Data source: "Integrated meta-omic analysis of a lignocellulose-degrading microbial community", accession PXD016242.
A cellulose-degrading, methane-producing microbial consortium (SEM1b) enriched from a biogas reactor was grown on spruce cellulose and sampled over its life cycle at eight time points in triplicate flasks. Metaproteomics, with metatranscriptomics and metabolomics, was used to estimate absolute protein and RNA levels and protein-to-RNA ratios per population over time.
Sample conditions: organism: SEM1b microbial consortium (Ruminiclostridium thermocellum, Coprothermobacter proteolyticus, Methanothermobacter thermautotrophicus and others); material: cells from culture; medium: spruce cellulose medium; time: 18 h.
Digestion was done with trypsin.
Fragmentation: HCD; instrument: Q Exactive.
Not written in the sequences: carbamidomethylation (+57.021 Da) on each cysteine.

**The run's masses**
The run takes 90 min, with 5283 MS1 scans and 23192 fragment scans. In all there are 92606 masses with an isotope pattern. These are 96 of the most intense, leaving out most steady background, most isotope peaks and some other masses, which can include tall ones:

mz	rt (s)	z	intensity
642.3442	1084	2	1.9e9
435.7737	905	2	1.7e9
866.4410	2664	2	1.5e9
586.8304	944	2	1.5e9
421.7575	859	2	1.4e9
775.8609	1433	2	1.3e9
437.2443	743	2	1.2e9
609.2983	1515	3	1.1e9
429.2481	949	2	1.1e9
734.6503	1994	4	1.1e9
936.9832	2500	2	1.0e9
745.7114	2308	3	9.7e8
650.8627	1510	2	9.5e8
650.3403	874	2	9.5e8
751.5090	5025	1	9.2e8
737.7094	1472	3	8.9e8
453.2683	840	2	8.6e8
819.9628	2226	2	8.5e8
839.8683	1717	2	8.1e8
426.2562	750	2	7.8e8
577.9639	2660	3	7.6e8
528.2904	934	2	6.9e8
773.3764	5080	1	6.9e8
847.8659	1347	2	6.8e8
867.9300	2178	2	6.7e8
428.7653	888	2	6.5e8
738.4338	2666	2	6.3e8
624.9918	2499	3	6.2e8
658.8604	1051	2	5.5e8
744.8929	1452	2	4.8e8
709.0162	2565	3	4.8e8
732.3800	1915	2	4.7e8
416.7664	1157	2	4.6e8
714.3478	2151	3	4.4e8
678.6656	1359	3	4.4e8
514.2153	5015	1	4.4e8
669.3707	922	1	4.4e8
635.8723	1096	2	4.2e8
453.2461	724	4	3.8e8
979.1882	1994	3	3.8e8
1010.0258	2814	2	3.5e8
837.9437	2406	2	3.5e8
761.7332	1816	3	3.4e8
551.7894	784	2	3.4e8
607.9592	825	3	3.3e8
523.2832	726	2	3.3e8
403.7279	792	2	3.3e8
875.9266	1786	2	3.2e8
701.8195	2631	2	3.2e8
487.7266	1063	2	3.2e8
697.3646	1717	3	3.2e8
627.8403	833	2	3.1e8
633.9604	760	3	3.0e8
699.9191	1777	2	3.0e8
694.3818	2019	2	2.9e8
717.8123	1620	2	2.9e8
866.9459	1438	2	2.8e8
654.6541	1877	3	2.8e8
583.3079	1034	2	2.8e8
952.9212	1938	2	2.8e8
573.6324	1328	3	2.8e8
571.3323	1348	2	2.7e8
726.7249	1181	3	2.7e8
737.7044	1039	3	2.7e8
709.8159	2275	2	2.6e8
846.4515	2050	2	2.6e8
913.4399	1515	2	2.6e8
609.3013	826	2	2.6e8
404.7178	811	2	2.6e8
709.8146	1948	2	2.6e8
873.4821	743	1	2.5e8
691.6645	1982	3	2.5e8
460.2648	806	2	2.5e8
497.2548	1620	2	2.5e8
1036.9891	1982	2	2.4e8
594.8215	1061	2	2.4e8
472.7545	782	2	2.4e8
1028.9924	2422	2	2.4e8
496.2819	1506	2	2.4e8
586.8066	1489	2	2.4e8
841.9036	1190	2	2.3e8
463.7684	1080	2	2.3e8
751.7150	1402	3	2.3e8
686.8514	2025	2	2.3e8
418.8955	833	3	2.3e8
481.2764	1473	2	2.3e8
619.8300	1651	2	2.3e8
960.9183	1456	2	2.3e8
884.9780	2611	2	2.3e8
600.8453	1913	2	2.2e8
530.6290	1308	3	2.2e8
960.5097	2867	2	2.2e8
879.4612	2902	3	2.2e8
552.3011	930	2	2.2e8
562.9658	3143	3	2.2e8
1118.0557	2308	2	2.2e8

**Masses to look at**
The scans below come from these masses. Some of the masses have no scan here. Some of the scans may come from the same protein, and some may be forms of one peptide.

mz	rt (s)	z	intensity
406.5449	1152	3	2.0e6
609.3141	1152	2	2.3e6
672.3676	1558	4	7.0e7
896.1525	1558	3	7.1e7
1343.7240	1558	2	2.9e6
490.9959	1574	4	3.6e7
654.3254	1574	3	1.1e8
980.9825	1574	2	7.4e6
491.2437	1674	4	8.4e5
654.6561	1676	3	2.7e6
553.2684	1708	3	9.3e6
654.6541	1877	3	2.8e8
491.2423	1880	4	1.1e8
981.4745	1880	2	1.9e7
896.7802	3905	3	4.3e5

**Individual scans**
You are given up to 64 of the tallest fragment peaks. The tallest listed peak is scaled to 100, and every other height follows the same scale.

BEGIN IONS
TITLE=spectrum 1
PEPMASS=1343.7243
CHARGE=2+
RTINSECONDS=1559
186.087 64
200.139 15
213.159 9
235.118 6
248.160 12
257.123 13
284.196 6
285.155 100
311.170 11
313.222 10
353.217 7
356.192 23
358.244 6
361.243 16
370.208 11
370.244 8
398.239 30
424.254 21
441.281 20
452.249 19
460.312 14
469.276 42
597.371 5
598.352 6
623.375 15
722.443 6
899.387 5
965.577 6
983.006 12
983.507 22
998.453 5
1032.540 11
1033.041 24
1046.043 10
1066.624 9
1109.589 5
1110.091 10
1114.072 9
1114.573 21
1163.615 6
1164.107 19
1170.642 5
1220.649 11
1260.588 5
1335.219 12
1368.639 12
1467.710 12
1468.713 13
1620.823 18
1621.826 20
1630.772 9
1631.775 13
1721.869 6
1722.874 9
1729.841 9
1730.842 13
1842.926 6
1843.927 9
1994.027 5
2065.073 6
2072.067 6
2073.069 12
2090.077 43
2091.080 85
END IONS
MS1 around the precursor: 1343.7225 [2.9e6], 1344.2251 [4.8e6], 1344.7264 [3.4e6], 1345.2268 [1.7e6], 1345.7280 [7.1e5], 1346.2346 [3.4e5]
Proposed peptide: GQVLAKPGTITPHTN(deam)FTAEVYVLTK [fairly high]
From: Elongation factor Tu (tuf, L7VVM9, Thermoclostridium stercorarium)
Matched peaks: 186.087 [b2] | 200.139 [internal AK] | 213.159 [internal VL] | 235.118 [internal PH] | 248.160 [y2] | 284.196 [internal VLA] | 285.155 [b3] | 313.222 [internal LAK] | 361.243 [y3] | 370.244 [a4] | 398.239 [b4] | 441.281 [a5] | 452.249 [b5-NH3] | 460.312 [y4] | 469.276 [b5] | 597.371 [b6] | 623.375 [y5] | 722.443 [y6] | 965.577 [b10] | 983.006 [b19++] | 983.507 [b19++ iso1] | 1032.540 [b20++] | 1033.041 [b20++ iso1] | 1066.624 [b11] | 1109.589 [y20++] | 1110.091 [y20++ iso1] | 1114.072 [b21++] | 1114.573 [b21++ iso1] | 1163.615 [b22++] | 1170.642 [y10] | 1335.219 [precursor-NH3++] | 1620.823 [y14] | 1621.826 [y14 iso1] | 1721.869 [y15] | 1722.874 [y15 iso1] | 2072.067 [y19-H2O] | 2073.069 [y19-H2O iso1] | 2090.077 [y19] | 2091.080 [y19 iso1]

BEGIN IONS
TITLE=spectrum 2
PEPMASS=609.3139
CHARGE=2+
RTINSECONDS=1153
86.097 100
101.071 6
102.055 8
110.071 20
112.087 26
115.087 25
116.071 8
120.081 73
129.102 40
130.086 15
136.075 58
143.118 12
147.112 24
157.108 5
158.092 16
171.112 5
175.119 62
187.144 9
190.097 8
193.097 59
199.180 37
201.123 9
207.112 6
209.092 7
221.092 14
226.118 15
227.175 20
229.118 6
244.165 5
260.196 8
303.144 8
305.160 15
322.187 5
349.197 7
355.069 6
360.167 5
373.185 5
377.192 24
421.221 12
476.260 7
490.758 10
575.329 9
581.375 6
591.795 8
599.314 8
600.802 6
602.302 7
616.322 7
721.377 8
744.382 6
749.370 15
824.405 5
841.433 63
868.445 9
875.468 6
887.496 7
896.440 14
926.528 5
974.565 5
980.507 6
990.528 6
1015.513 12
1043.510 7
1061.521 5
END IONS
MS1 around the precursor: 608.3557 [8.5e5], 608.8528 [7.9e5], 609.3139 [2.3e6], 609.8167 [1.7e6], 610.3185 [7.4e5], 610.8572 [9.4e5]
Proposed peptide: GYRPQFFFR [high]
From: Elongation factor Tu (tuf, L7VVM9, Thermoclostridium stercorarium)
Matched peaks: 101.071 [Imm-Q] | 112.087 [Imm-R-NH3] | 120.081 [Imm-F] | 136.075 [Imm-Y] | 157.108 [y1-H2O] | 158.092 [y1-NH3] | 175.119 [y1] | 193.097 [a2] | 221.092 [b2] | 226.118 [internal PQ] | 305.160 [y2-NH3] | 322.187 [y2] | 349.197 [a3] | 360.167 [b3-NH3] | 373.185 [internal PQF] | 377.192 [b3] | 421.221 [y6++] | 490.758 [y7-NH3++] | 600.802 [precursor-NH3++] | 602.302 [b5] | 616.322 [y4] | 721.377 [a6] | 744.382 [y5] | 749.370 [b6] | 824.405 [y6-NH3] | 841.433 [y6] | 868.445 [a7] | 896.440 [b7] | 980.507 [y7-NH3] | 1015.513 [a8] | 1043.510 [b8]

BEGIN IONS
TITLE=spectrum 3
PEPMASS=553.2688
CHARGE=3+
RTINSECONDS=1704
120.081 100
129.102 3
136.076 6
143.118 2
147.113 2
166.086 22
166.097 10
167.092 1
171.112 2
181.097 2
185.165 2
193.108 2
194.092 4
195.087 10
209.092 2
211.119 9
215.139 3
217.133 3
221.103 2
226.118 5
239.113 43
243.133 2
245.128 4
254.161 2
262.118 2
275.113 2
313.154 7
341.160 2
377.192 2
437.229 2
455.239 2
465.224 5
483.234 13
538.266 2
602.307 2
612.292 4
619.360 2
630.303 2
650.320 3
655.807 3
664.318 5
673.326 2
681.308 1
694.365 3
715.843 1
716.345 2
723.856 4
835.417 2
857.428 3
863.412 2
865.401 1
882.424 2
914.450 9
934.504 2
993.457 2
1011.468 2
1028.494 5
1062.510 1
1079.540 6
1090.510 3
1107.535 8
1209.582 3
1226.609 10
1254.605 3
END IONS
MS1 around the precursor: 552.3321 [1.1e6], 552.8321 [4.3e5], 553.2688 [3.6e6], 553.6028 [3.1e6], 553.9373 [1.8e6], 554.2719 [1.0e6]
Proposed peptide: HTPFFNGYRPQFF [high]
From: Elongation factor Tu (tuf, L7VVM9, Thermoclostridium stercorarium)
Matched peaks: 120.081 [Imm-F] | 136.076 [Imm-Y] | 166.086 [y1] | 211.119 [a2] | 217.133 [internal PF-CO] | 221.103 [b2-H2O] | 226.118 [internal PQ] | 239.113 [b2] | 245.128 [internal PF] | 254.161 [internal RP] | 262.118 [internal FN] | 313.154 [y2] | 377.192 [internal GYR] | 455.239 [a4] | 465.224 [b4-H2O] | 483.234 [b4] | 538.266 [y4] | 602.307 [a5] | 612.292 [b5-H2O] | 630.303 [b5] | 664.318 [b11-H2O++] | 673.326 [b11++] | 694.365 [y5] | 857.428 [y6] | 914.450 [y7] | 1011.468 [y8-NH3] | 1028.494 [y8]

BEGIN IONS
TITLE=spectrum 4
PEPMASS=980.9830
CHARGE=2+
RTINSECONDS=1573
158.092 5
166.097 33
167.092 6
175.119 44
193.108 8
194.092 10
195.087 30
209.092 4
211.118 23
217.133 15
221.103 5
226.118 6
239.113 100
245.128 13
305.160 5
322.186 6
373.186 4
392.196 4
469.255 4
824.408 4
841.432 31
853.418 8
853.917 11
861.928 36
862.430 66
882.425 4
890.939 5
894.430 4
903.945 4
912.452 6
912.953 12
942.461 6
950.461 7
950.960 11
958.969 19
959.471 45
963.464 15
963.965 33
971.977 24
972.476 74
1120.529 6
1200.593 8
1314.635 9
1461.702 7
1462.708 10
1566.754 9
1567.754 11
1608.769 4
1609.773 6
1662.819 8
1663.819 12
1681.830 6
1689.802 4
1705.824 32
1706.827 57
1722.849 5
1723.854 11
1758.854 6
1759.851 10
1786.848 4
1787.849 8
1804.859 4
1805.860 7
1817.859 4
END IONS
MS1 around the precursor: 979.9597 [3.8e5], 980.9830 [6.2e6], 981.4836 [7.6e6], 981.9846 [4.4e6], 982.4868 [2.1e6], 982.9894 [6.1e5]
Compared with scan 3, this peptide measures about 303.17 Da heavier. The peaks in common include that scan's b2. Shifted by that mass: scan 3's y1 to 469.255 (y3 here), y4 to 841.432 (y6 here).
Proposed peptide: HTPFFNGYRPQFFFR [fairly high]
From: Elongation factor Tu (tuf, L7VVM9, Thermoclostridium stercorarium)
Matched peaks: 158.092 [y1-NH3] | 175.119 [y1] | 211.118 [a2] | 217.133 [internal PF-CO] | 221.103 [b2-H2O] | 226.118 [internal PQ] | 239.113 [b2] | 245.128 [internal PF] | 305.160 [y2-NH3] | 322.186 [y2] | 373.186 [internal PQF] | 392.196 [internal PFF] | 469.255 [y3] | 824.408 [y6-NH3] | 841.432 [y6] | 853.418 [y13-NH3++] | 853.917 [y13-NH3++ iso1] | 861.928 [y13++] | 862.430 [y13++ iso1] | 903.945 [y14-NH3++] | 912.452 [y14++] | 912.953 [y14++ iso1] | 971.977 [precursor-H2O++] | 972.476 [precursor-NH3++] | 1120.529 [b9] | 1200.593 [y9-NH3] | 1314.635 [y10-NH3] | 1461.702 [y11-NH3] | 1462.708 [y11-NH3 iso1] | 1608.769 [y12-NH3] | 1609.773 [y12-NH3 iso1] | 1705.824 [y13-NH3] | 1706.827 [y13-NH3 iso1] | 1722.849 [y13] | 1723.854 [y13 iso1] | 1758.854 [a14] | 1759.851 [a14 iso1] | 1786.848 [b14]

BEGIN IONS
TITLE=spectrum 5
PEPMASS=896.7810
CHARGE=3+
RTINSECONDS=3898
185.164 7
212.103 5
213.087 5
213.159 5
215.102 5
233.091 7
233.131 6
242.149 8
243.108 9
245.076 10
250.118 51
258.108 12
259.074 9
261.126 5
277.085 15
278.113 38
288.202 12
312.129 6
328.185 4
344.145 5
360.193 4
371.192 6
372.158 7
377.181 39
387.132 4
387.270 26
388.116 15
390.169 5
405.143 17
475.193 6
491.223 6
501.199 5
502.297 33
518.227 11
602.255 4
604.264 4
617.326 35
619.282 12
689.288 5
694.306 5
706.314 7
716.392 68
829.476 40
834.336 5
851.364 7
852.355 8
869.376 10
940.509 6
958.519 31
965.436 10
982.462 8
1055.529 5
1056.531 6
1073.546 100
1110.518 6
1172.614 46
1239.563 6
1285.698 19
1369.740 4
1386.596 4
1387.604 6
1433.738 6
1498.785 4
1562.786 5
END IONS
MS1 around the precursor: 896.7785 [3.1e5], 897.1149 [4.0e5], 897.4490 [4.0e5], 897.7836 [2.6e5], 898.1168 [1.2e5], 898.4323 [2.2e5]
Proposed peptide: no reliable match

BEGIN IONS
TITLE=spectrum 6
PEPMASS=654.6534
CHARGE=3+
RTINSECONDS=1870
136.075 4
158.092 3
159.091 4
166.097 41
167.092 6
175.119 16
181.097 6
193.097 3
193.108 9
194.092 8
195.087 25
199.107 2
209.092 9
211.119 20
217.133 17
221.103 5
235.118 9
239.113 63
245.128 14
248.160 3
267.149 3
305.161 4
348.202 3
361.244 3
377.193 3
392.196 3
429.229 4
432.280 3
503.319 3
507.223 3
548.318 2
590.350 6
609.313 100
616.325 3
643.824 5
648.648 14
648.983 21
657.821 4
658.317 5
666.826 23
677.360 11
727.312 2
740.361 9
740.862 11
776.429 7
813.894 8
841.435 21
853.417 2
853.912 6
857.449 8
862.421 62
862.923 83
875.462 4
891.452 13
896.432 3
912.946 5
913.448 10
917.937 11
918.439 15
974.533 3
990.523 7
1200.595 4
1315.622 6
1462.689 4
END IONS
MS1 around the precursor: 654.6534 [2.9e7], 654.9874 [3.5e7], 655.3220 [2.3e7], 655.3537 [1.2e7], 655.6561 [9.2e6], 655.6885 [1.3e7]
Relative to scan 4, the neutral mass is about 0.99 Da heavier. Recurring here: that scan's b2, y1 and y6. Moved by the same mass, divided by the ion's charge: scan 4's y13++ to 862.421, y14++ to 912.946.
Proposed peptide: HTPFFN(deam)GYRPQFFFR [high]
From: Elongation factor Tu (tuf, L7VVM9, Thermoclostridium stercorarium)
Matched peaks: 136.075 [Imm-Y] | 158.092 [y1-NH3] | 175.119 [y1] | 181.097 [internal TP-H2O] | 199.107 [internal TP] | 211.119 [a2] | 217.133 [internal PF-CO] | 221.103 [b2-H2O] | 239.113 [b2] | 245.128 [internal PF] | 305.161 [y2-NH3] | 377.193 [internal GYR] | 392.196 [internal PFF] | 507.223 [internal PFFN(deam)] | 609.313 [y9++] | 616.325 [y4] | 648.648 [precursor-H2O+++] | 648.983 [precursor-NH3+++] | 658.317 [y10-NH3++] | 666.826 [y10++] | 727.312 [b6-H2O] | 740.361 [y11++] | 740.862 [y11++ iso1] | 813.894 [y12++] | 841.435 [y6] | 853.912 [y13-NH3++] | 862.421 [y13++] | 862.923 [y13++ iso1] | 912.946 [y14++] | 913.448 [y14++ iso1] | 1200.595 [y9-NH3] | 1315.622 [y10-NH3] | 1462.689 [y11-NH3]

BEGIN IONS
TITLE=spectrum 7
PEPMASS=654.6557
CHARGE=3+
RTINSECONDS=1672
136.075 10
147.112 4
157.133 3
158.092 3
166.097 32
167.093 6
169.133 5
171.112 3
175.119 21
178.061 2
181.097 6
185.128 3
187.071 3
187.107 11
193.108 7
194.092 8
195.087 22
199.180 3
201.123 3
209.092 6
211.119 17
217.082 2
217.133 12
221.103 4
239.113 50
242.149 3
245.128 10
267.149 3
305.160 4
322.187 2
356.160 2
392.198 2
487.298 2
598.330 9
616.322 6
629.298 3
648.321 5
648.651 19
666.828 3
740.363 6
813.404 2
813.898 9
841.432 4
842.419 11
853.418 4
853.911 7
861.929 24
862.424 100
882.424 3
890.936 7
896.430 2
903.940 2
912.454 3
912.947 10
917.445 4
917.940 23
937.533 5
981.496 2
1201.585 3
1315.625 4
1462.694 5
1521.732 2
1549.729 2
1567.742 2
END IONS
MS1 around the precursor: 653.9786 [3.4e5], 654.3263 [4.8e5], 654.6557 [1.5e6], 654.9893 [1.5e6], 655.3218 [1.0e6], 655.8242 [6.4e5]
Same precursor as scan 6, but 3 min earlier. A modification may sit on another residue here, which would move the fragments between the two sites. Recurring here: scan 6's b2, y1, y4, y10++, y11++, y12++, y13++ and y14++.
Proposed peptide: HTPFFNGYRPQ(deam)FFFR [fairly high]
From: Elongation factor Tu (tuf, L7VVM9, Thermoclostridium stercorarium)
Matched peaks: 136.075 [Imm-Y] | 158.092 [y1-NH3] | 175.119 [y1] | 211.119 [a2] | 217.133 [internal PF-CO] | 221.103 [b2-H2O] | 239.113 [b2] | 245.128 [internal PF] | 305.160 [y2-NH3] | 322.187 [y2] | 392.198 [internal PFF] | 616.322 [y4] | 648.651 [precursor-H2O+++] | 666.828 [y10++] | 740.363 [y11++] | 813.898 [y12++] | 842.419 [y6] | 853.911 [y13-NH3++] | 862.424 [y13++] | 903.940 [y14-H2O++] | 912.947 [y14++] | 981.496 [y7-NH3] | 1201.585 [y9-NH3] | 1315.625 [y10-NH3] | 1462.694 [y11-NH3]

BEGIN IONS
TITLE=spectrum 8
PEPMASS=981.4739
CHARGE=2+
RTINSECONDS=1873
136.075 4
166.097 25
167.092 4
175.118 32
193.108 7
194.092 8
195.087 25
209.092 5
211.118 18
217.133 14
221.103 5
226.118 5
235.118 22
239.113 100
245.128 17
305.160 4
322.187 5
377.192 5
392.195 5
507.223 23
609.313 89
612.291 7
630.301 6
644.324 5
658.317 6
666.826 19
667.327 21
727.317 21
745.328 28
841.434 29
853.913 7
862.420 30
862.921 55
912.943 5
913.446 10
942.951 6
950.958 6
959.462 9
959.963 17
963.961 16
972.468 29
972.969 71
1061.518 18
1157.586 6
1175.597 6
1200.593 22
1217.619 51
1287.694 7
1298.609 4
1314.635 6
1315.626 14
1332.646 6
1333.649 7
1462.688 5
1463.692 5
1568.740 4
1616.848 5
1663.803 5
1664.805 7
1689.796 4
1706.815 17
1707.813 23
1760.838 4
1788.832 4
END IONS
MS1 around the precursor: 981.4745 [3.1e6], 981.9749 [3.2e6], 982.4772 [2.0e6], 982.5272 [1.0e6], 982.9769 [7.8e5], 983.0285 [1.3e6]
The same neutral mass as scan 6, in a different charge state and at about the same time. Recurring here: scan 6's b2, y1, y6, y9++, y10++, y13++ and y14++.
Proposed peptide: HTPFFN(deam)GYRPQFFFR [high]
From: Elongation factor Tu (tuf, L7VVM9, Thermoclostridium stercorarium)
Matched peaks: 136.075 [Imm-Y] | 175.118 [y1] | 211.118 [a2] | 217.133 [internal PF-CO] | 221.103 [b2-H2O] | 226.118 [internal PQ] | 239.113 [b2] | 245.128 [internal PF] | 305.160 [y2-NH3] | 322.187 [y2] | 377.192 [internal GYR] | 392.195 [internal PFF] | 507.223 [internal PFFN(deam)] | 609.313 [y9++] | 612.291 [b5-H2O] | 630.301 [b5] | 658.317 [y10-NH3++] | 666.826 [y10++] | 667.327 [y10++ iso1] | 727.317 [b6-H2O] | 745.328 [b6] | 841.434 [y6] | 853.913 [y13-NH3++] | 862.420 [y13++] | 862.921 [y13++ iso1] | 912.943 [y14++] | 913.446 [y14++ iso1] | 972.468 [precursor-H2O++] | 972.969 [precursor-NH3++] | 1200.593 [y9-NH3] | 1217.619 [y9] | 1315.626 [y10-NH3] | 1332.646 [y10] | 1333.649 [y10 iso1] | 1462.688 [y11-NH3] | 1463.692 [y11-NH3 iso1] | 1706.815 [y13-NH3] | 1707.813 [y13-NH3 iso1]

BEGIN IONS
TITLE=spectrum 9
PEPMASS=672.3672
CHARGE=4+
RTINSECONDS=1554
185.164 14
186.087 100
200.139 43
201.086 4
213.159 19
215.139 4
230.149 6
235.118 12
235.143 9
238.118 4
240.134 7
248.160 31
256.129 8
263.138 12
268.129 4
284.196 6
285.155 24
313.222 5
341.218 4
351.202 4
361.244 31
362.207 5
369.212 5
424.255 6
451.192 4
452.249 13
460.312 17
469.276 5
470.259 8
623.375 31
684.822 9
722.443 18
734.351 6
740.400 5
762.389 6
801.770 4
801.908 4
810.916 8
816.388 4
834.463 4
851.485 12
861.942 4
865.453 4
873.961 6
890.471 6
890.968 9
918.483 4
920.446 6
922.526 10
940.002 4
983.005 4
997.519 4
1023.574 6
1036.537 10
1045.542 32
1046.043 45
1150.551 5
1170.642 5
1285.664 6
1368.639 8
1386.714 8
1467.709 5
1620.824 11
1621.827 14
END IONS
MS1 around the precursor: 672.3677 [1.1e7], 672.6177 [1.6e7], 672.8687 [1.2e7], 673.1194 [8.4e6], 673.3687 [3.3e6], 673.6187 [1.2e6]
The same neutral mass as scan 1, at another charge and at about the same time. The peaks in common include that scan's b19++, y2, y3, y4, y5, y6, y10 and y14.
Proposed peptide: GQVLAKPGTITPHTN(deam)FTAEVYVLTK [high]
From: Elongation factor Tu (tuf, L7VVM9, Thermoclostridium stercorarium)
Matched peaks: 185.164 [internal VL-CO] | 186.087 [b2] | 200.139 [internal AK] | 201.086 [internal AE] | 213.159 [internal VL] | 215.139 [internal TI] | 230.149 [y2-H2O] | 235.118 [internal PH] | 235.143 [internal VY-CO] | 238.118 [internal PGT-H2O] | 248.160 [y2] | 256.129 [internal PGT] | 263.138 [internal VY] | 268.129 [b3-NH3] | 284.196 [internal VLA] | 285.155 [b3] | 313.222 [internal LAK] | 341.218 [internal QVL] | 361.244 [y3] | 362.207 [internal VYV] | 369.212 [internal PGTI] | 451.192 [internal PHTN(deam)] | 452.249 [b5-NH3] | 460.312 [y4] | 469.276 [b5] | 470.259 [internal PGTIT] | 623.375 [y5] | 722.443 [y6] | 762.389 [y13++] | 801.908 [y14-H2O++] | 810.916 [y14++] | 834.463 [y23+++] | 851.485 [y7] | 873.961 [b17-H2O++] | 918.483 [b18++] | 922.526 [y8] | 983.005 [b19++] | 1023.574 [y9] | 1036.537 [y19-H2O++] | 1045.542 [y19++] | 1046.043 [y19++ iso1] | 1170.642 [y10] | 1285.664 [y11] | 1386.714 [y12] | 1620.824 [y14] | 1621.827 [y14 iso1]

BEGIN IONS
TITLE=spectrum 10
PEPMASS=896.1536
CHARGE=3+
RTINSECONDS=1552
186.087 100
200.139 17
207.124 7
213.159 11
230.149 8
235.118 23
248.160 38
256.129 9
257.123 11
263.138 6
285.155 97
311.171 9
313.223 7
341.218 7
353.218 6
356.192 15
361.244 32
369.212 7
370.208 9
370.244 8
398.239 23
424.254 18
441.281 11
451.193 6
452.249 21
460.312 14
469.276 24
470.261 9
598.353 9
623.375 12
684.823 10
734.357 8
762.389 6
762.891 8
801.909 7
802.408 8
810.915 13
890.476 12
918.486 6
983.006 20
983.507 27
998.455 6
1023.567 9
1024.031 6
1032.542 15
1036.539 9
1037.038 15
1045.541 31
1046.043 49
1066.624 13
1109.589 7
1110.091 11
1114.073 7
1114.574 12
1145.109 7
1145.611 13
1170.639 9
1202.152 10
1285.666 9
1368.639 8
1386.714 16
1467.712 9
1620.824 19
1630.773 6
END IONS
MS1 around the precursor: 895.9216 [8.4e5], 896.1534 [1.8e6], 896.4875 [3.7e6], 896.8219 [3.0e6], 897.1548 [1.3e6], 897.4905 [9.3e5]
The same neutral mass as scan 9, at another charge and at about the same time. Shared peaks include scan 9's y9, y10, y11, y12, y13++, y14, y14++ and y19++.
Proposed peptide: GQVLAKPGTITPHTN(deam)FTAEVYVLTK [high]
From: Elongation factor Tu (tuf, L7VVM9, Thermoclostridium stercorarium)
Matched peaks: 186.087 [b2] | 200.139 [internal AK] | 207.124 [internal PH-CO] | 213.159 [internal VL] | 230.149 [y2-H2O] | 235.118 [internal PH] | 248.160 [y2] | 256.129 [internal PGT] | 263.138 [internal VY] | 285.155 [b3] | 313.223 [internal LAK] | 341.218 [internal QVL] | 361.244 [y3] | 369.212 [internal PGTI] | 370.244 [a4] | 398.239 [b4] | 441.281 [a5] | 451.193 [internal PHTN(deam)] | 452.249 [b5-NH3] | 460.312 [y4] | 469.276 [b5] | 470.261 [internal PGTIT] | 623.375 [y5] | 762.389 [y13++] | 762.891 [y13++ iso1] | 801.909 [y14-H2O++] | 802.408 [y14-NH3++] | 810.915 [y14++] | 890.476 [precursor-NH3+++] | 918.486 [b18++] | 983.006 [b19++] | 983.507 [b19++ iso1] | 1023.567 [y9] | 1024.031 [b20-NH3++] | 1032.542 [b20++] | 1036.539 [y19-H2O++] | 1037.038 [y19-NH3++] | 1045.541 [y19++] | 1046.043 [y19++ iso1] | 1066.624 [b11] | 1109.589 [y20++] | 1110.091 [y20++ iso1] | 1114.073 [b21++] | 1114.574 [b21++ iso1] | 1145.109 [y21++] | 1145.611 [y21++ iso1] | 1170.639 [y10] | 1285.666 [y11] | 1386.714 [y12] | 1620.824 [y14]

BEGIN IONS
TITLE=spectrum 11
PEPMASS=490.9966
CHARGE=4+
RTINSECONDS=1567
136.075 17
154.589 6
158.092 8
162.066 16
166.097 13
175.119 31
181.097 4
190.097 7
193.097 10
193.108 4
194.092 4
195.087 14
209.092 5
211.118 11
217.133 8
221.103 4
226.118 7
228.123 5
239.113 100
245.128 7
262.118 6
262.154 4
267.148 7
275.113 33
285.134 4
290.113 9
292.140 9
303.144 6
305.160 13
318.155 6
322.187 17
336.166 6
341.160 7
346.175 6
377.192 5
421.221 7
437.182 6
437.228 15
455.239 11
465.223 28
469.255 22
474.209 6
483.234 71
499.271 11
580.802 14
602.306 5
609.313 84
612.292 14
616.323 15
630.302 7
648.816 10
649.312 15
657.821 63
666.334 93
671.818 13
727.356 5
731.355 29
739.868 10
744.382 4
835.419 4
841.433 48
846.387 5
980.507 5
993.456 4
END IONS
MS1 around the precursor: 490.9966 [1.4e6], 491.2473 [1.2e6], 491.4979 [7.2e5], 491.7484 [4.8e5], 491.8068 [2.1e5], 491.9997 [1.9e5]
The same neutral mass as scan 4, at another charge and at about the same time. Shared peaks include scan 4's b2, y1, y2, y3 and y6.
Proposed peptide: HTPFFNGYRPQFFFR [high]
From: Elongation factor Tu (tuf, L7VVM9, Thermoclostridium stercorarium)
Matched peaks: 136.075 [Imm-Y] | 158.092 [y1-NH3] | 175.119 [y1] | 211.118 [a2] | 217.133 [internal PF-CO] | 221.103 [b2-H2O] | 226.118 [internal PQ] | 239.113 [b2] | 245.128 [internal PF] | 262.118 [internal FN] | 305.160 [y2-NH3] | 318.155 [b3-H2O] | 322.187 [y2] | 336.166 [b3] | 346.175 [internal TPF] | 377.192 [internal GYR] | 421.221 [y6++] | 455.239 [a4] | 465.223 [b4-H2O] | 469.255 [y3] | 474.209 [b8-NH3++] | 483.234 [b4] | 499.271 [y7++] | 580.802 [y8++] | 602.306 [a5] | 609.313 [y9++] | 612.292 [b5-H2O] | 616.323 [y4] | 630.302 [b5] | 657.821 [y10-NH3++] | 666.334 [y10++] | 727.356 [y5-NH3] | 731.355 [y11-NH3++] | 739.868 [y11++] | 744.382 [y5] | 841.433 [y6] | 980.507 [y7-NH3]

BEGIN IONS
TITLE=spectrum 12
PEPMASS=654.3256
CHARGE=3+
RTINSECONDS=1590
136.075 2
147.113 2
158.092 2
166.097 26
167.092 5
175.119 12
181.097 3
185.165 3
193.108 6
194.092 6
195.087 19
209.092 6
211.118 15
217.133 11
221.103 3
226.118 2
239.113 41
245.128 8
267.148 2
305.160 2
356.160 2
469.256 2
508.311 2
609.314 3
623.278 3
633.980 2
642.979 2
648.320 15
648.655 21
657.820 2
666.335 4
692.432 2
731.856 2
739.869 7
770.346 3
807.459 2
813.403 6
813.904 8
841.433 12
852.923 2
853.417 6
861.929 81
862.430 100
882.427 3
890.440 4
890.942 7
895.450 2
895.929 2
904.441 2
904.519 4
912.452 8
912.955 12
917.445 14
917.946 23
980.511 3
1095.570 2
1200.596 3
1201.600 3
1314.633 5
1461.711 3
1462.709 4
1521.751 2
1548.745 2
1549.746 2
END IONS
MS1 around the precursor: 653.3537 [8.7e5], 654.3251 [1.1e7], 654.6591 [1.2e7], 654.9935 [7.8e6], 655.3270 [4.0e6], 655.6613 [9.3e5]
The same neutral mass as scan 11, in a different charge state and at about the same time. Shared peaks include that scan's b2, y1, y3, y6, y9++, y10++ and y11++.
Proposed peptide: HTPFFNGYRPQFFFR [high]
From: Elongation factor Tu (tuf, L7VVM9, Thermoclostridium stercorarium)
Matched peaks: 136.075 [Imm-Y] | 158.092 [y1-NH3] | 175.119 [y1] | 211.118 [a2] | 217.133 [internal PF-CO] | 221.103 [b2-H2O] | 226.118 [internal PQ] | 239.113 [b2] | 245.128 [internal PF] | 305.160 [y2-NH3] | 469.256 [y3] | 609.314 [y9++] | 648.320 [precursor-H2O+++] | 648.655 [precursor-NH3+++] | 657.820 [y10-NH3++] | 666.335 [y10++] | 739.869 [y11++] | 813.403 [y12++] | 813.904 [y12++ iso1] | 841.433 [y6] | 853.417 [y13-NH3++] | 861.929 [y13++] | 862.430 [y13++ iso1] | 912.452 [y14++] | 912.955 [y14++ iso1] | 980.511 [y7-NH3] | 1200.596 [y9-NH3] | 1201.600 [y9-NH3 iso1] | 1314.633 [y10-NH3] | 1461.711 [y11-NH3] | 1462.709 [y11-NH3 iso1]

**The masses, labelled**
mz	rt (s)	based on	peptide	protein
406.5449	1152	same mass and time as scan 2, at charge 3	GYRPQFFFR	tuf
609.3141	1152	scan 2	GYRPQFFFR	tuf
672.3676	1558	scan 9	GQVLAKPGTITPHTN(deam)FTAEVYVLTK	tuf
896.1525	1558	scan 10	GQVLAKPGTITPHTN(deam)FTAEVYVLTK	tuf
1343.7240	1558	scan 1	GQVLAKPGTITPHTN(deam)FTAEVYVLTK	tuf
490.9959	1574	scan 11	HTPFFNGYRPQFFFR	tuf
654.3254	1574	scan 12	HTPFFNGYRPQFFFR	tuf
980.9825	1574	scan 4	HTPFFNGYRPQFFFR	tuf
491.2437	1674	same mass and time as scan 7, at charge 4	HTPFFNGYRPQ(deam)FFFR	tuf
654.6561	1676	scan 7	HTPFFNGYRPQ(deam)FFFR	tuf
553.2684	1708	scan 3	HTPFFNGYRPQFF	tuf
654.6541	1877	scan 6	HTPFFN(deam)GYRPQFFFR	tuf
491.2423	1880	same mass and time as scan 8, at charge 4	HTPFFN(deam)GYRPQFFFR	tuf
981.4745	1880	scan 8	HTPFFN(deam)GYRPQFFFR	tuf
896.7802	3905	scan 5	unlabelled	-

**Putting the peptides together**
- Scans 1, 2, 3, 4, 6, 7, 8, 9, 10, 11 and 12: 4 peptides of Elongation factor Tu (tuf, L7VVM9, Thermoclostridium stercorarium). These scans cover residues 298-322 and 328-342 of its 402 residues.